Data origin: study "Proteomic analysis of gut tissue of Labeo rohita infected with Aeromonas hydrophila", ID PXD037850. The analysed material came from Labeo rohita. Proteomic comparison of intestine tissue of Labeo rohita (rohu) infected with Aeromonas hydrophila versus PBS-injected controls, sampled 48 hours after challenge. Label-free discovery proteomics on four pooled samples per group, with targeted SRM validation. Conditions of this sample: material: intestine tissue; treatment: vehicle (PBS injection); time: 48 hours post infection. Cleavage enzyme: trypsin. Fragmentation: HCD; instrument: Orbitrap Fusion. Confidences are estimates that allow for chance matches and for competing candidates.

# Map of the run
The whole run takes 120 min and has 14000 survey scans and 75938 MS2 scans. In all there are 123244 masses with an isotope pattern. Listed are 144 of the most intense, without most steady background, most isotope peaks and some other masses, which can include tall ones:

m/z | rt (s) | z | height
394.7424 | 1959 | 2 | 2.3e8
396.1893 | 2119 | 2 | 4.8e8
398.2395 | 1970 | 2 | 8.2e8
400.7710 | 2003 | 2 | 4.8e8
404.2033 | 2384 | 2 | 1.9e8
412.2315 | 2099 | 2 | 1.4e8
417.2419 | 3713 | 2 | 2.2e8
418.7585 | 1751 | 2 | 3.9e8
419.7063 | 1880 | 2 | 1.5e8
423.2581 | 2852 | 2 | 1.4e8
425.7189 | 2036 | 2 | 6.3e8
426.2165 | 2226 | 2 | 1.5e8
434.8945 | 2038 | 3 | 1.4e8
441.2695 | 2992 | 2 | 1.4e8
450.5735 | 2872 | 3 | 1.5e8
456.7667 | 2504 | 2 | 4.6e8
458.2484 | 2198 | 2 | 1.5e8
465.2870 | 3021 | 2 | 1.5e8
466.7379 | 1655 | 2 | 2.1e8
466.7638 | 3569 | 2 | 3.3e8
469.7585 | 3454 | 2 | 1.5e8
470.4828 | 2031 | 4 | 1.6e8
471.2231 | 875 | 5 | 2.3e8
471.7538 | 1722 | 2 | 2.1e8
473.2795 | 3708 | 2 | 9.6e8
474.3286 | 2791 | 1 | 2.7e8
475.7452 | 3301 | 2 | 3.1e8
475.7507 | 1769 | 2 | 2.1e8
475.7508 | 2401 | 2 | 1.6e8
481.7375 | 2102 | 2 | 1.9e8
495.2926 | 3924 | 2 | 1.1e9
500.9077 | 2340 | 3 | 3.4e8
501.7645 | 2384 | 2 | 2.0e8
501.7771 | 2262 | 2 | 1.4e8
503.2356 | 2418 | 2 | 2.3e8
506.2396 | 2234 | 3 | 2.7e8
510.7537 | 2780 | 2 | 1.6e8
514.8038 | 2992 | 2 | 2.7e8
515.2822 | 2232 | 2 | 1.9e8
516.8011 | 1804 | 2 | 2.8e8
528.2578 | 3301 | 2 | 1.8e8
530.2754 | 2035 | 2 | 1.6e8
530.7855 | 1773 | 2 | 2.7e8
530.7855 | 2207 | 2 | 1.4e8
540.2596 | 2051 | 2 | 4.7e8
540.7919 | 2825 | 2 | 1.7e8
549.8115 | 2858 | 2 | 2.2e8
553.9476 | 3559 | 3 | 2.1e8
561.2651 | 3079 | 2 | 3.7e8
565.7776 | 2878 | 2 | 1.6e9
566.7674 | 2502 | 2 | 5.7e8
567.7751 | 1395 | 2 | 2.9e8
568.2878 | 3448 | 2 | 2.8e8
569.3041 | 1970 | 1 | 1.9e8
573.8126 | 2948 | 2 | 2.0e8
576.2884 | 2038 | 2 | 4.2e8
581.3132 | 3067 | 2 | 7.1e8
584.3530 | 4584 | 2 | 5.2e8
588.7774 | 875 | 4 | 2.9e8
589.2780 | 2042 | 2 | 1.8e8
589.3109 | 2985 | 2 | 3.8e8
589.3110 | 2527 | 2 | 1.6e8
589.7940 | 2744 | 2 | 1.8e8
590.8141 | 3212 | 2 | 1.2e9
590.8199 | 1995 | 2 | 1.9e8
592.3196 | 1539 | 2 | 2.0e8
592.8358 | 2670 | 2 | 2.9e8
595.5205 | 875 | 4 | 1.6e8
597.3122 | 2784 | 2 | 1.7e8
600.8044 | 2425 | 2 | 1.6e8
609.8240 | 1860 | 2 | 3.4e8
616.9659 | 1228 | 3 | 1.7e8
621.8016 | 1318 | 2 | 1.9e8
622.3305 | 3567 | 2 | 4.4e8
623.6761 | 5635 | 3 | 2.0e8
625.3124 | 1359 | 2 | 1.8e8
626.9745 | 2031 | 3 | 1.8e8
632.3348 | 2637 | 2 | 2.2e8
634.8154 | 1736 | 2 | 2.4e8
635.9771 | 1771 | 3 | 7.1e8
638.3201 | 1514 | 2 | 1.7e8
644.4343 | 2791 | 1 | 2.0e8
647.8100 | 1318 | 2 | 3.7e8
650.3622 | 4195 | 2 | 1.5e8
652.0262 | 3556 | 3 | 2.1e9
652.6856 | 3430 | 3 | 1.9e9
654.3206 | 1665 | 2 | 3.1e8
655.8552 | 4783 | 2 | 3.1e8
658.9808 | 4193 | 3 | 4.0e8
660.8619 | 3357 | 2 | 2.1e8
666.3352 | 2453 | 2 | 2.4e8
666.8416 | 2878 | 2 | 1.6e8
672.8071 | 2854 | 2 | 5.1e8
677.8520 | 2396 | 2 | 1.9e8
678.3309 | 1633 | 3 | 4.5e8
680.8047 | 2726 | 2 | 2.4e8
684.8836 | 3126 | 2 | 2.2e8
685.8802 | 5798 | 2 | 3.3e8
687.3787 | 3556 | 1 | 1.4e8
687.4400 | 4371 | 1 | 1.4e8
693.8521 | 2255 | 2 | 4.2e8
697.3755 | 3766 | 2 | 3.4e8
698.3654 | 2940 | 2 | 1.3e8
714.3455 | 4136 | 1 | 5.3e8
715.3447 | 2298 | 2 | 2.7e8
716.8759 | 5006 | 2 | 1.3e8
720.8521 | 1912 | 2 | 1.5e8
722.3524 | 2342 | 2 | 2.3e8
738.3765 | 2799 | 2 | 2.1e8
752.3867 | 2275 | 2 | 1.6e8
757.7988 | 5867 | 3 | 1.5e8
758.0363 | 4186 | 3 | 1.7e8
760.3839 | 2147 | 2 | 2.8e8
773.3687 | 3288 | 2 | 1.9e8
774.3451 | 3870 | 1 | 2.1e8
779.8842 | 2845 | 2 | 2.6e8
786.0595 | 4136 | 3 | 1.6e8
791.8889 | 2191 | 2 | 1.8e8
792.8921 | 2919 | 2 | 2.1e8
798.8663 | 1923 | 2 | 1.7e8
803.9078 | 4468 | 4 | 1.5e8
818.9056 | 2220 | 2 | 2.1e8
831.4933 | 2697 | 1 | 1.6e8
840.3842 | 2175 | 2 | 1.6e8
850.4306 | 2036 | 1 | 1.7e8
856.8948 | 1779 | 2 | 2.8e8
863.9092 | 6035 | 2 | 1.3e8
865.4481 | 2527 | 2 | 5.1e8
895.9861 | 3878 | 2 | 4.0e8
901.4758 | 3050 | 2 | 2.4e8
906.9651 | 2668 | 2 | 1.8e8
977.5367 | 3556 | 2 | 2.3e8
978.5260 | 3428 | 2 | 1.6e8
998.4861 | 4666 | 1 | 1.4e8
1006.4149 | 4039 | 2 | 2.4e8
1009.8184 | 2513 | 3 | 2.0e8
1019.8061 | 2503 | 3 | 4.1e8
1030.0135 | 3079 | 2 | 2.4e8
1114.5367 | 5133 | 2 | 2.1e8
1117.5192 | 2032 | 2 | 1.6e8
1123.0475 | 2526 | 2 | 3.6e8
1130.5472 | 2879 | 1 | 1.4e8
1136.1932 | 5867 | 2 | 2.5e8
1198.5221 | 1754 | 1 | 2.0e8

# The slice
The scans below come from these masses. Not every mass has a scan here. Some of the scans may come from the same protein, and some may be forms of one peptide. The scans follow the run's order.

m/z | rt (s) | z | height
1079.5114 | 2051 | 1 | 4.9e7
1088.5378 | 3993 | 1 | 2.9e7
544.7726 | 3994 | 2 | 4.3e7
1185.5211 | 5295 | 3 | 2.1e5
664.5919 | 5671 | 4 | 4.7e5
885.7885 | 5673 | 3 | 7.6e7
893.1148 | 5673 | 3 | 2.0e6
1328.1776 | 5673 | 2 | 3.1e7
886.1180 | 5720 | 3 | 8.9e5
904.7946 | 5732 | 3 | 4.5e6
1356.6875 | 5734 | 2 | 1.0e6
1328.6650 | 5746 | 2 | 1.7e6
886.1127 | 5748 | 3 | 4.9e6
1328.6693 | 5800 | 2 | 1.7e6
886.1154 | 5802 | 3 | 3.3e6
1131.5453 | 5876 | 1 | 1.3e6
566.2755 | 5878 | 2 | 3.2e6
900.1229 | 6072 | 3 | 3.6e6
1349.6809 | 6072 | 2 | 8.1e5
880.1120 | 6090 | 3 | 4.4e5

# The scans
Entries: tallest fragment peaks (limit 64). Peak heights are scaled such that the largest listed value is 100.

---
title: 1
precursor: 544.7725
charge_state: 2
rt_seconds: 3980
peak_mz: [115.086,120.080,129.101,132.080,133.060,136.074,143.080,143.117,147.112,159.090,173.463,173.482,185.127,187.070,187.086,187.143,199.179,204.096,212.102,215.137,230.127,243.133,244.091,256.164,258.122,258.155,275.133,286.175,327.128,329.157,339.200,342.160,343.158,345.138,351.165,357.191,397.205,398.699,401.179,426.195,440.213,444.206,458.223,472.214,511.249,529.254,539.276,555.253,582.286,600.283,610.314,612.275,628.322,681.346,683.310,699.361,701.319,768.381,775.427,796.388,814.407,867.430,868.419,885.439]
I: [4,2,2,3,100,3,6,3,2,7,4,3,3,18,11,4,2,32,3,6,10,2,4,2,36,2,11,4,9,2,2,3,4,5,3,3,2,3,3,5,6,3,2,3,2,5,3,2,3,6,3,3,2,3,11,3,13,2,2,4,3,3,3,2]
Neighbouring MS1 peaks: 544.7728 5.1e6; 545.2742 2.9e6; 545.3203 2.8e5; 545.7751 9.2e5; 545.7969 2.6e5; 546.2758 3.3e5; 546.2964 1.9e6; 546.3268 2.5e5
Peak labels: y1 at 133.060, b2 at 258.122, y2 at 204.096, y2-17 at 187.070, b6 at 701.319, b6-18 at 683.310, y3 at 275.133, a2 at 230.127, internal-DQT-18 at 327.128, imm W at 159.090, internal-TI at 215.137, internal-AA at 143.080, internal-DQT at 345.138, internal-VDQ at 343.158, b7-18 at 796.388, internal-TI-28 at 187.143, internal-TIA at 286.175, internal-DQ at 244.091, internal-AA-28 at 115.086, b7 at 814.407, internal-VDQT at 444.206, b3 at 357.191, internal-WVD at 401.179, b4 at 472.214, b8-18 at 867.430, internal-IA at 185.127, b8-17 at 868.419, internal-DQTI at 458.223, b8 at 885.439, internal-IAA at 256.164
Ranked matches:
* AWVDQTIAAN, probability 99%
From: chymotrypsin (ROHU_024464, A0A498MID9)

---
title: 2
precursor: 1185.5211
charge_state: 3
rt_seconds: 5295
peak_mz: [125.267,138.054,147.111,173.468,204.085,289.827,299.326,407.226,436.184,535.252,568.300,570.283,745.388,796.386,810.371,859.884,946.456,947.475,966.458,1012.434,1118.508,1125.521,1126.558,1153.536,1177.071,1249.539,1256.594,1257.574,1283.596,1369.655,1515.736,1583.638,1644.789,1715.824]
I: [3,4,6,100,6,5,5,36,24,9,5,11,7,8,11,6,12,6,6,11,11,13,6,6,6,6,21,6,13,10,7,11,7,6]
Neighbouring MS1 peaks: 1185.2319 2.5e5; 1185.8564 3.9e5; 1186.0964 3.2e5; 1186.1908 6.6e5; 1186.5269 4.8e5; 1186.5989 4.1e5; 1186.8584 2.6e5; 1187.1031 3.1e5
Peak labels: y3 at 436.184, b11 at 1256.594, b10 at 1125.521, y9 at 946.456, y11 at 1118.508, y15 at 1583.638, b9 at 1012.434, b12 at 1369.655, y4 at 535.252, b7 at 796.386, y6 at 745.388, y12 at 1249.539, y1 at 147.111
Ranked matches:
* THWGSNITDIMIC(cam)AGASGVSSC(cam)MGDSGGPLVC(cam)EK, probability 90%
From: chymotrypsin (ROHU_024464, A0A498MID9)

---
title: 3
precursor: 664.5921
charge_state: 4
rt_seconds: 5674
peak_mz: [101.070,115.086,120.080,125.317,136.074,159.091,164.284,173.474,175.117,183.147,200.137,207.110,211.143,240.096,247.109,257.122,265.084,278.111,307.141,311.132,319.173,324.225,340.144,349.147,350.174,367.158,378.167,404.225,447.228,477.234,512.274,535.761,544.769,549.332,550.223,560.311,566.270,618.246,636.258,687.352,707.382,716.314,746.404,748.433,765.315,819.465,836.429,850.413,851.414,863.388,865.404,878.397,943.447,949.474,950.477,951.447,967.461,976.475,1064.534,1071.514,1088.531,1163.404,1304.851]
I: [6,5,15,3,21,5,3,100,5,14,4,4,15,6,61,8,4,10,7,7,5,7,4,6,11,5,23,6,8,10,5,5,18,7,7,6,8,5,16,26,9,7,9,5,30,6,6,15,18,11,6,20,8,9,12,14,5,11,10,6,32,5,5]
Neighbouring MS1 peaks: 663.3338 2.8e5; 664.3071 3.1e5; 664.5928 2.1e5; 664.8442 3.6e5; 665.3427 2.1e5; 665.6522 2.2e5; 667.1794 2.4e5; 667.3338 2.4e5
Peak labels: y9 at 1088.531, y6 at 765.315, imm Y at 136.074, y7 at 878.397, y9^2 at 544.769, b6 at 636.258, b2 at 278.111, internal-NAA at 257.122, b9 at 943.447, y2 at 307.141, y4 at 550.223, internal-PPLLQ at 549.332, internal-PLL at 324.225, y9-17 at 1071.514, b3 at 349.147, imm Q at 101.070, b6-18 at 618.246, y9-18^2 at 535.761
Ranked matches:
* YNAADTPPLLQQAALPLLTNDQC(cam)K, probability 90%
From: chymotrypsin (ROHU_024464, A0A498MID9)

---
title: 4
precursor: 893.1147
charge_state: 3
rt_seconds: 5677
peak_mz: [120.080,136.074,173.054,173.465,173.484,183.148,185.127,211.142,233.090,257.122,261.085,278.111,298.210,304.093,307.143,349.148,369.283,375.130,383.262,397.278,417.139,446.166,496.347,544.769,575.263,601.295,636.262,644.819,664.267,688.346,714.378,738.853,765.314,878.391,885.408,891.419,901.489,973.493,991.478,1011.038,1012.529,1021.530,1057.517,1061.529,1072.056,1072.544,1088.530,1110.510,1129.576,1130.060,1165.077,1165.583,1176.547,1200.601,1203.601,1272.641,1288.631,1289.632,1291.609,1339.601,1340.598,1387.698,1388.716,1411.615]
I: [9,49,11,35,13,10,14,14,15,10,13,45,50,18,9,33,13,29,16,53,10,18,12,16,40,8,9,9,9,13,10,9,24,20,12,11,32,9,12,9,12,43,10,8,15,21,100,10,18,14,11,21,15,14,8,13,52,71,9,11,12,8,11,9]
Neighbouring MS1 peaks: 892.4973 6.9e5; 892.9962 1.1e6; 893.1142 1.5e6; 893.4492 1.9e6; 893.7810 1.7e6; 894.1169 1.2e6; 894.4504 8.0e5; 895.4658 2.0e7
Peak labels: none
Ranked matches: no peptide assigned

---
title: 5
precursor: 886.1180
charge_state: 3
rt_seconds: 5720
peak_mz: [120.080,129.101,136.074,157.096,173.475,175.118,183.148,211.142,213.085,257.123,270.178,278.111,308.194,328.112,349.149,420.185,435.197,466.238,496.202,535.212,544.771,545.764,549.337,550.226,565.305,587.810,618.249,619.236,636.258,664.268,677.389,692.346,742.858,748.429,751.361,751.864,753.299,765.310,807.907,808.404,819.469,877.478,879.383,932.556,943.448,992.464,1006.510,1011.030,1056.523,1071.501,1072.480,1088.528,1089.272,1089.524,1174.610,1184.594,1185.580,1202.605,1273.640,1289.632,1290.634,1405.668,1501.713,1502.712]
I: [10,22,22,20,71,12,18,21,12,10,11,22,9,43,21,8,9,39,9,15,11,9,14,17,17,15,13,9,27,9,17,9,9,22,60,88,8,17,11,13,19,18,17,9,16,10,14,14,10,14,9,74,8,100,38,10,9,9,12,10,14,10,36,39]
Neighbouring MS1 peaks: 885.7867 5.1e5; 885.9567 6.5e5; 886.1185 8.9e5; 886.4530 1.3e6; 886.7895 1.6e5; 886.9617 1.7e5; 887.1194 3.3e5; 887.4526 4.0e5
Peak labels: y9 at 1089.524, b6 at 636.258, b2 at 278.111, imm Y at 136.074, y1-18 at 129.101, b3 at 349.149, y7 at 879.383, b9 at 943.448, b5 at 535.212, y18^2 at 1011.030, y9-18 at 1071.501, internal-PPLLQ at 549.337, b6-18 at 618.249, y11 at 1273.640, y8 at 992.464, b11 at 1184.594, internal-NAA at 257.123, b10 at 1056.523, b6-17 at 619.236, y10-17 at 1185.580, y10 at 1202.605, y9-17 at 1072.480, internal-PPL at 308.194, b4 at 420.185
Ranked matches:
* YNAADTPPLLQQAALPLLTNDEC(cam)K, probability 85%
* YNAADTPPLLQQAALPLLTNDQC(cam)K as its M+1 isotope, probability 10%
Different peptides fit this precursor.
From: chymotrypsin (ROHU_024464, A0A498MID9) (or a close relative)

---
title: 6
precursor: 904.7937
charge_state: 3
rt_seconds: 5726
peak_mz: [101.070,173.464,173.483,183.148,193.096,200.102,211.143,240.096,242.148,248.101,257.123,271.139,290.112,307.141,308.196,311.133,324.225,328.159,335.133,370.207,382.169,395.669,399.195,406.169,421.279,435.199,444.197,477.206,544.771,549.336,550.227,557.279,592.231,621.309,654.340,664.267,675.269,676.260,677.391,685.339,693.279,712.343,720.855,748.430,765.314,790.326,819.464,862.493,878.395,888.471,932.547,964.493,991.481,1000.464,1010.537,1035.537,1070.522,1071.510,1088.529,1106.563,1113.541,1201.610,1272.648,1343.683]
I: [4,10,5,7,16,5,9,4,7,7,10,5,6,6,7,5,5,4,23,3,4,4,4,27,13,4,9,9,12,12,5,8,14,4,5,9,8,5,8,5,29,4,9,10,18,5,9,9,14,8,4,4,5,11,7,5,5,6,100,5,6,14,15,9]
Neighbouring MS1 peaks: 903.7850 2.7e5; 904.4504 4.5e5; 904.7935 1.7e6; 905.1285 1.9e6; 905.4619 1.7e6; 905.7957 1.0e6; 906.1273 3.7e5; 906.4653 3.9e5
Compared with scan 3, this peptide measures about 57.02 Da heavier. Recurring here: that scan's y2, y4, y6, y7, y9 and y9^2. Moved by the same mass: that scan's b2 to 335.133, b3 to 406.169, b6 to 693.279, b9 to 1000.464.
Peak labels: y9 at 1088.529, b6 at 693.279, b3 at 406.169, b2 at 335.133, y6 at 765.314, a1 at 193.096, y11 at 1272.648, b5 at 592.231, y10 at 1201.610, y7 at 878.395, internal-PPLL at 421.279, y9^2 at 544.771, internal-PPLLQ at 549.336, b9 at 1000.464, internal-QQ at 257.123, internal-PL at 211.143, b4 at 477.206, y5 at 664.267, y12 at 1343.683, internal-PPLLQQ at 677.391, b6-18 at 675.269, internal-LQ at 242.148, internal-PL-28 at 183.148, internal-PPL at 308.196, y18^2 at 1010.537, y2-17 at 290.112, b10 at 1113.541, y2 at 307.141, y9-17 at 1071.510, internal-QA at 200.102, internal-QAA at 271.139, y9-18 at 1070.522, y8 at 991.481, internal-PLLTND at 654.340, internal-PLL at 324.225, b7 at 790.326, y4 at 550.227, b6-17 at 676.260, y3 at 435.199, internal-QQA at 328.159, internal-QQAA at 399.195, imm Q at 101.070, internal-LQQ at 370.207
Ranked matches:
* (cam)-YNAADTPPLLQQAALPLLTNDQC(cam)K, probability 70%
From: chymotrypsin (ROHU_024464, A0A498MID9), if the peptide is right

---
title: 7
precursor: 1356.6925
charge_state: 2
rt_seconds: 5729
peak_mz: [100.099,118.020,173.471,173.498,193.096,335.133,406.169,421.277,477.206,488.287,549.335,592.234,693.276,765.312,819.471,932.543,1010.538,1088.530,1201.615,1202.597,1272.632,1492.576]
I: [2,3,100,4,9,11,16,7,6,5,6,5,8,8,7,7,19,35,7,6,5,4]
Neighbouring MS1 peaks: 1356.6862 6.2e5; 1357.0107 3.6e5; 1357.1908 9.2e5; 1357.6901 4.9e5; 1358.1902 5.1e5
Peak labels: y9 at 1088.530, y18^2 at 1010.538, b3 at 406.169, b2 at 335.133, a1 at 193.096, b6 at 693.276, y6 at 765.312, y10 at 1201.615, internal-PPLL at 421.277, b4 at 477.206, internal-PPLLQ at 549.335, b5 at 592.234
Ranked matches:
* (cam)-YNAADTPPLLQQAALPLLTNDQC(cam)K, probability 40%
From: chymotrypsin (ROHU_024464, A0A498MID9), if the peptide is right

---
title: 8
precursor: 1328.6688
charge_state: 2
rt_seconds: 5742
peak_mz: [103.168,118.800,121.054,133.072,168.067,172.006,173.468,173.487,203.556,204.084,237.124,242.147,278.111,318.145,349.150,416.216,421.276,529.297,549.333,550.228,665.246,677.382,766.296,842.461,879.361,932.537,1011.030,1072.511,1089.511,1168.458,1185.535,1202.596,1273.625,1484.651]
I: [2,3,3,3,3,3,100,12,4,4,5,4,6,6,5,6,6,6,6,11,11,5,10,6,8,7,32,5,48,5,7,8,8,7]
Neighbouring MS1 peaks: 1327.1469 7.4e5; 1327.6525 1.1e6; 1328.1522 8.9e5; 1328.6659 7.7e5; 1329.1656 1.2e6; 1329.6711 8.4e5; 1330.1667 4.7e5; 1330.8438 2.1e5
Same neutral mass as scan 5, at another charge and at about the same time. Recurring here: that scan's b2, b3, y9, y10, y11 and y18^2.
Peak labels: y9 at 1089.511, y18^2 at 1011.030, y5 at 665.246, y6 at 766.296, y11 at 1273.625, y10 at 1202.596, internal-PPLL at 421.276, internal-PPLLQ at 549.333, b2 at 278.111, b3 at 349.150
Ranked matches:
* YNAADTPPLLQQAALPLLTNDEC(cam)K, probability 90%
From: chymotrypsin (ROHU_024464, A0A498MID9) (or a close relative)

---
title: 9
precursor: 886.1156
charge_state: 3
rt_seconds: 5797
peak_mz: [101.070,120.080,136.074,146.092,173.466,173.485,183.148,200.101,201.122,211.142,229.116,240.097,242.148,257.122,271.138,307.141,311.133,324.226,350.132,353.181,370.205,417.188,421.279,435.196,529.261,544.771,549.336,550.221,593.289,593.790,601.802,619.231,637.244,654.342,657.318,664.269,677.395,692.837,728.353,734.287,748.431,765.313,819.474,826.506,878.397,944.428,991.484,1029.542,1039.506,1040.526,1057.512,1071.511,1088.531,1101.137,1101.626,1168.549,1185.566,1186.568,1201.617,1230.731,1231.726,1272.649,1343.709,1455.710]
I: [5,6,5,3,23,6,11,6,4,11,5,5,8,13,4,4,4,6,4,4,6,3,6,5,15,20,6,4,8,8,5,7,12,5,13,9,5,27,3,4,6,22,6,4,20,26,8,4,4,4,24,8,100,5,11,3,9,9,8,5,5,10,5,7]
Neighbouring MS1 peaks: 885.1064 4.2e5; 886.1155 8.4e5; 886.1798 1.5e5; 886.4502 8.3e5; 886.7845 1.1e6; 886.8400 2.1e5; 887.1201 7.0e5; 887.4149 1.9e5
Relative to scan 3, the neutral mass is about 0.99 Da heavier. Recurring here: scan 3's y2, y4, y6, y7, y9 and y9^2. Moved by the same mass: that scan's b3 to 350.132, b6 to 637.244, b9 to 944.428.
Peak labels: y9 at 1088.531, b9 at 944.428, b10 at 1057.512, y6 at 765.313, y7 at 878.397, y9^2 at 544.771, internal-QQ at 257.122, b6 at 637.244, internal-PL at 211.142, internal-PL-28 at 183.148, y11 at 1272.649, y5 at 664.269, b11 M+1 at 1186.568, b11 at 1185.566, y8 at 991.484, y10 at 1201.617, y9-17 at 1071.511, internal-LQ at 242.148, b6-18 at 619.231, b14 at 1455.710, internal-LQQ at 370.205, internal-PPLLQ at 549.336, internal-QA at 200.101, internal-PPLL at 421.279, internal-PLL at 324.226, imm Q at 101.070, internal-PPLLQQ at 677.395, internal-PLLTND at 654.342, imm Y at 136.074, y3 at 435.196, y2 at 307.141, y4 at 550.221, b7 at 734.287, b3 at 350.132, b10-18 at 1039.506, internal-QAA at 271.138, y3-18 at 417.188, b11-17 at 1168.549
Ranked matches:
* YN(deam)AADTPPLLQQAALPLLTNDQC(cam)K, probability 95%
From: chymotrypsin (ROHU_024464, A0A498MID9)

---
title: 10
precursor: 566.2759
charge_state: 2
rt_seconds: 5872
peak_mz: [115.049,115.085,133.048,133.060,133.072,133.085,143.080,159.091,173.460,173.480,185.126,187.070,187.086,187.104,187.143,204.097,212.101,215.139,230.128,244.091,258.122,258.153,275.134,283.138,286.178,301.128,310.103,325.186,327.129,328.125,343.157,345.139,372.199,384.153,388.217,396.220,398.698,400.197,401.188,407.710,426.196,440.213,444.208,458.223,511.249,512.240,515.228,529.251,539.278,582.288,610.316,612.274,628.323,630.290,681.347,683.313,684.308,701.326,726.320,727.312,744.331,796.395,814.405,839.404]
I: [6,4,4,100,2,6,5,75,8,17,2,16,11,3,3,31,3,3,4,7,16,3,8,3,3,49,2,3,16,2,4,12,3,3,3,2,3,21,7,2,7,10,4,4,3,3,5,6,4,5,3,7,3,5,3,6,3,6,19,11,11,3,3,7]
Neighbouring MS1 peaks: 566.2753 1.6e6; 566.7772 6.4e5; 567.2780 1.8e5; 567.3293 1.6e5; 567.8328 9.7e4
Compared with scan 1, the neutral mass is about 43.01 Da heavier. Recurring here: that scan's y1, y2 and y3. Moved by the same mass: that scan's b2 to 301.128, b3 to 400.197, b4 to 515.228, b6 to 744.331.
Peak labels: y1 at 133.060, imm W at 159.091, b2 at 301.128, y2 at 204.097, b3 at 400.197, b6-18 at 726.320, internal-DQT-18 at 327.129, y2-17 at 187.070, internal-DQT at 345.139, b6 at 744.331, y3 at 275.134, internal-DQ at 244.091, b7-18 at 839.404, b1 at 115.049, b4 at 515.228, internal-AA at 143.080, internal-AA-28 at 115.085, internal-VDQT at 444.208, internal-VDQ at 343.157, internal-DQTI at 458.223, a3 at 372.199, y4 at 388.217, internal-TI-28 at 187.143, internal-TI at 215.139, internal-IA at 185.126
Ranked matches:
* (carb)-AWVDQTIAAN, probability 90%
From: chymotrypsin (ROHU_024464, A0A498MID9)

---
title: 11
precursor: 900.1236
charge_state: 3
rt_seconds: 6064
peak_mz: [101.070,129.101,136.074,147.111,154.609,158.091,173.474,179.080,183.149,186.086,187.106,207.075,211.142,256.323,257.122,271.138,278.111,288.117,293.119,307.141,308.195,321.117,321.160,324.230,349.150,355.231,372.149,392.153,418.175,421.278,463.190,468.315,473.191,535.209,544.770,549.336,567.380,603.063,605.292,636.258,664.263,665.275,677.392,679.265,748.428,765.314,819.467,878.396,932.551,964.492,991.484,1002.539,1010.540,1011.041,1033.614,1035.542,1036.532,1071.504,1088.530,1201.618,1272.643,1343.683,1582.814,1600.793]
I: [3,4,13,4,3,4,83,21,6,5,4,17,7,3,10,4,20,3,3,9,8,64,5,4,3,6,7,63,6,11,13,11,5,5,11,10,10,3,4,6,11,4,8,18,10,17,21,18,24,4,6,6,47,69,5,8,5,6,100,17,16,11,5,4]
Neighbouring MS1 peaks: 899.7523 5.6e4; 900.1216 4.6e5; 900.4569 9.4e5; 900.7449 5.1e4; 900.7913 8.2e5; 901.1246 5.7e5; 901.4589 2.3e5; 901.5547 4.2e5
Compared with scan 3, the neutral mass is about 43.01 Da heavier. Recurring here: that scan's y2, y6, y7, y9 and y9^2. Moved by the same mass: scan 3's b2 to 321.117, b3 to 392.153, b6 to 679.265.
Peak labels: y9 at 1088.530, y18^2 M+1 at 1011.041, b2 at 321.117, b3 at 392.153, y18^2 at 1010.540, a1 at 179.080, b6 at 679.265, y7 at 878.396, b1 at 207.075, y6 at 765.314, y10 at 1201.618, y11 at 1272.643, b4 at 463.190, imm Y at 136.074, y12 at 1343.683, y9^2 at 544.770, internal-PPLL at 421.278, y5 at 664.263, internal-PPLLQ at 549.336, internal-QQ at 257.122, y2 at 307.141, internal-PPLLQQ at 677.392, internal-PPL at 308.195, internal-PL at 211.142, internal-NAAD at 372.149, internal-PL-28 at 183.149, y9-17 at 1071.504, internal-LLQ at 355.231, y8 at 991.484, y3-17 at 418.175, internal-NA at 186.086, internal-QAA at 271.138, y1-18 at 129.101, y1 at 147.111, internal-NA-28 at 158.091, internal-ADT at 288.117, imm Q at 101.070, a2 at 293.119
Ranked matches:
* (carb)-YNAADTPPLLQQAALPLLTNDQC(cam)K, probability 90%
From: chymotrypsin (ROHU_024464, A0A498MID9)

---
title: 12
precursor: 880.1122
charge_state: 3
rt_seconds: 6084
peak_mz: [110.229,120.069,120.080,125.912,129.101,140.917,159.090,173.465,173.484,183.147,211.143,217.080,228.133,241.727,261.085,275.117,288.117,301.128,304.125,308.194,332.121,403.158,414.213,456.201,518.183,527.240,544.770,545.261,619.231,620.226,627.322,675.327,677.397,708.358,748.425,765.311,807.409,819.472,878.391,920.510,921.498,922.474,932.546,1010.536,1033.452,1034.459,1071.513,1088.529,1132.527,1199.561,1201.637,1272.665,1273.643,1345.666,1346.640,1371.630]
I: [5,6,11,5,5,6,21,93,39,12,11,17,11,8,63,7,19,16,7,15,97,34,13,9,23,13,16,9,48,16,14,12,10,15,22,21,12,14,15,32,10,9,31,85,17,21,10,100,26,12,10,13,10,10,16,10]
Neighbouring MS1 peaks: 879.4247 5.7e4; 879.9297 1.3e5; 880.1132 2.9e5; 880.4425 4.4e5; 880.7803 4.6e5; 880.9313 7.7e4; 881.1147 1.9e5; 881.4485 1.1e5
Peak labels: y9 at 1088.529, b3 at 332.121, y18^2 at 1010.536, b2 at 261.085, b6 at 619.231, b4 at 403.158, b5 at 518.183, y6 at 765.311, internal-ADT at 288.117, internal-DT at 217.080, y9^2 at 544.770, internal-PPL at 308.194, y7 at 878.391, internal-PL-28 at 183.147, internal-PL at 211.143, y9-17 at 1071.513, internal-PPLLQQ at 677.397, a3 at 304.125, y1-18 at 129.101
Ranked matches:
* YN(-nh3)AADTPPLLQQAALPLLTNDQC(cam)K, probability 40%
From: chymotrypsin (ROHU_024464, A0A498MID9), if the peptide is right

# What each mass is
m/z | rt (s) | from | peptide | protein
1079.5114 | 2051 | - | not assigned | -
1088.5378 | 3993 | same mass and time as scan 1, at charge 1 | AWVDQTIAAN | chymotrypsin (A0A498MID9)
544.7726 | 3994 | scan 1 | AWVDQTIAAN | chymotrypsin (A0A498MID9)
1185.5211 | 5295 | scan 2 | THWGSNITDIMIC(cam)AGASGVSSC(cam)MGDSGGPLVC(cam)EK | chymotrypsin (A0A498MID9)
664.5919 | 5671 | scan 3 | YNAADTPPLLQQAALPLLTNDQC(cam)K | chymotrypsin (A0A498MID9)
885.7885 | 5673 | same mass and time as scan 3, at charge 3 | YNAADTPPLLQQAALPLLTNDQC(cam)K | chymotrypsin (A0A498MID9)
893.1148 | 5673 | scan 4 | not assigned | -
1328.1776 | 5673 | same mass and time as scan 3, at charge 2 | YNAADTPPLLQQAALPLLTNDQC(cam)K | chymotrypsin (A0A498MID9)
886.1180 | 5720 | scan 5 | YNAADTPPLLQQAALPLLTNDEC(cam)K | chymotrypsin (A0A498MID9) (or a close relative)
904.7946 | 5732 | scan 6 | (cam)-YNAADTPPLLQQAALPLLTNDQC(cam)K (uncertain) | chymotrypsin (A0A498MID9), if the peptide is right
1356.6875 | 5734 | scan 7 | (cam)-YNAADTPPLLQQAALPLLTNDQC(cam)K (only a guess) | chymotrypsin (A0A498MID9), if the peptide is right
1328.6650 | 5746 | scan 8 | YNAADTPPLLQQAALPLLTNDEC(cam)K | chymotrypsin (A0A498MID9) (or a close relative)
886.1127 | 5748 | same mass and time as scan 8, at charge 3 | YNAADTPPLLQQAALPLLTNDEC(cam)K | chymotrypsin (A0A498MID9) (or a close relative)
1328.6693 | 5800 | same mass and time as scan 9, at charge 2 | YN(deam)AADTPPLLQQAALPLLTNDQC(cam)K | chymotrypsin (A0A498MID9)
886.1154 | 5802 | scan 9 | YN(deam)AADTPPLLQQAALPLLTNDQC(cam)K | chymotrypsin (A0A498MID9)
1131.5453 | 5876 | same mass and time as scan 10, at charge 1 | (carb)-AWVDQTIAAN | chymotrypsin (A0A498MID9)
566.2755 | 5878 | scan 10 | (carb)-AWVDQTIAAN | chymotrypsin (A0A498MID9)
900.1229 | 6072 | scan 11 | (carb)-YNAADTPPLLQQAALPLLTNDQC(cam)K | chymotrypsin (A0A498MID9)
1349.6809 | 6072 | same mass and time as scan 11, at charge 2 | (carb)-YNAADTPPLLQQAALPLLTNDQC(cam)K | chymotrypsin (A0A498MID9)
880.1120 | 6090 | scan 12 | YN(-nh3)AADTPPLLQQAALPLLTNDQC(cam)K (only a guess) | chymotrypsin (A0A498MID9), if the peptide is right

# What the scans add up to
- Scans 1, 2, 3, 5, 8, 9, 10 and 11: 4 peptides of chymotrypsin (ROHU_024464, A0A498MID9). These scans cover residues 164-221 and 254-263 of its 263 residues. 1 of the peptides could also come from a close relative. Scans 6, 7 and 12 may belong here too.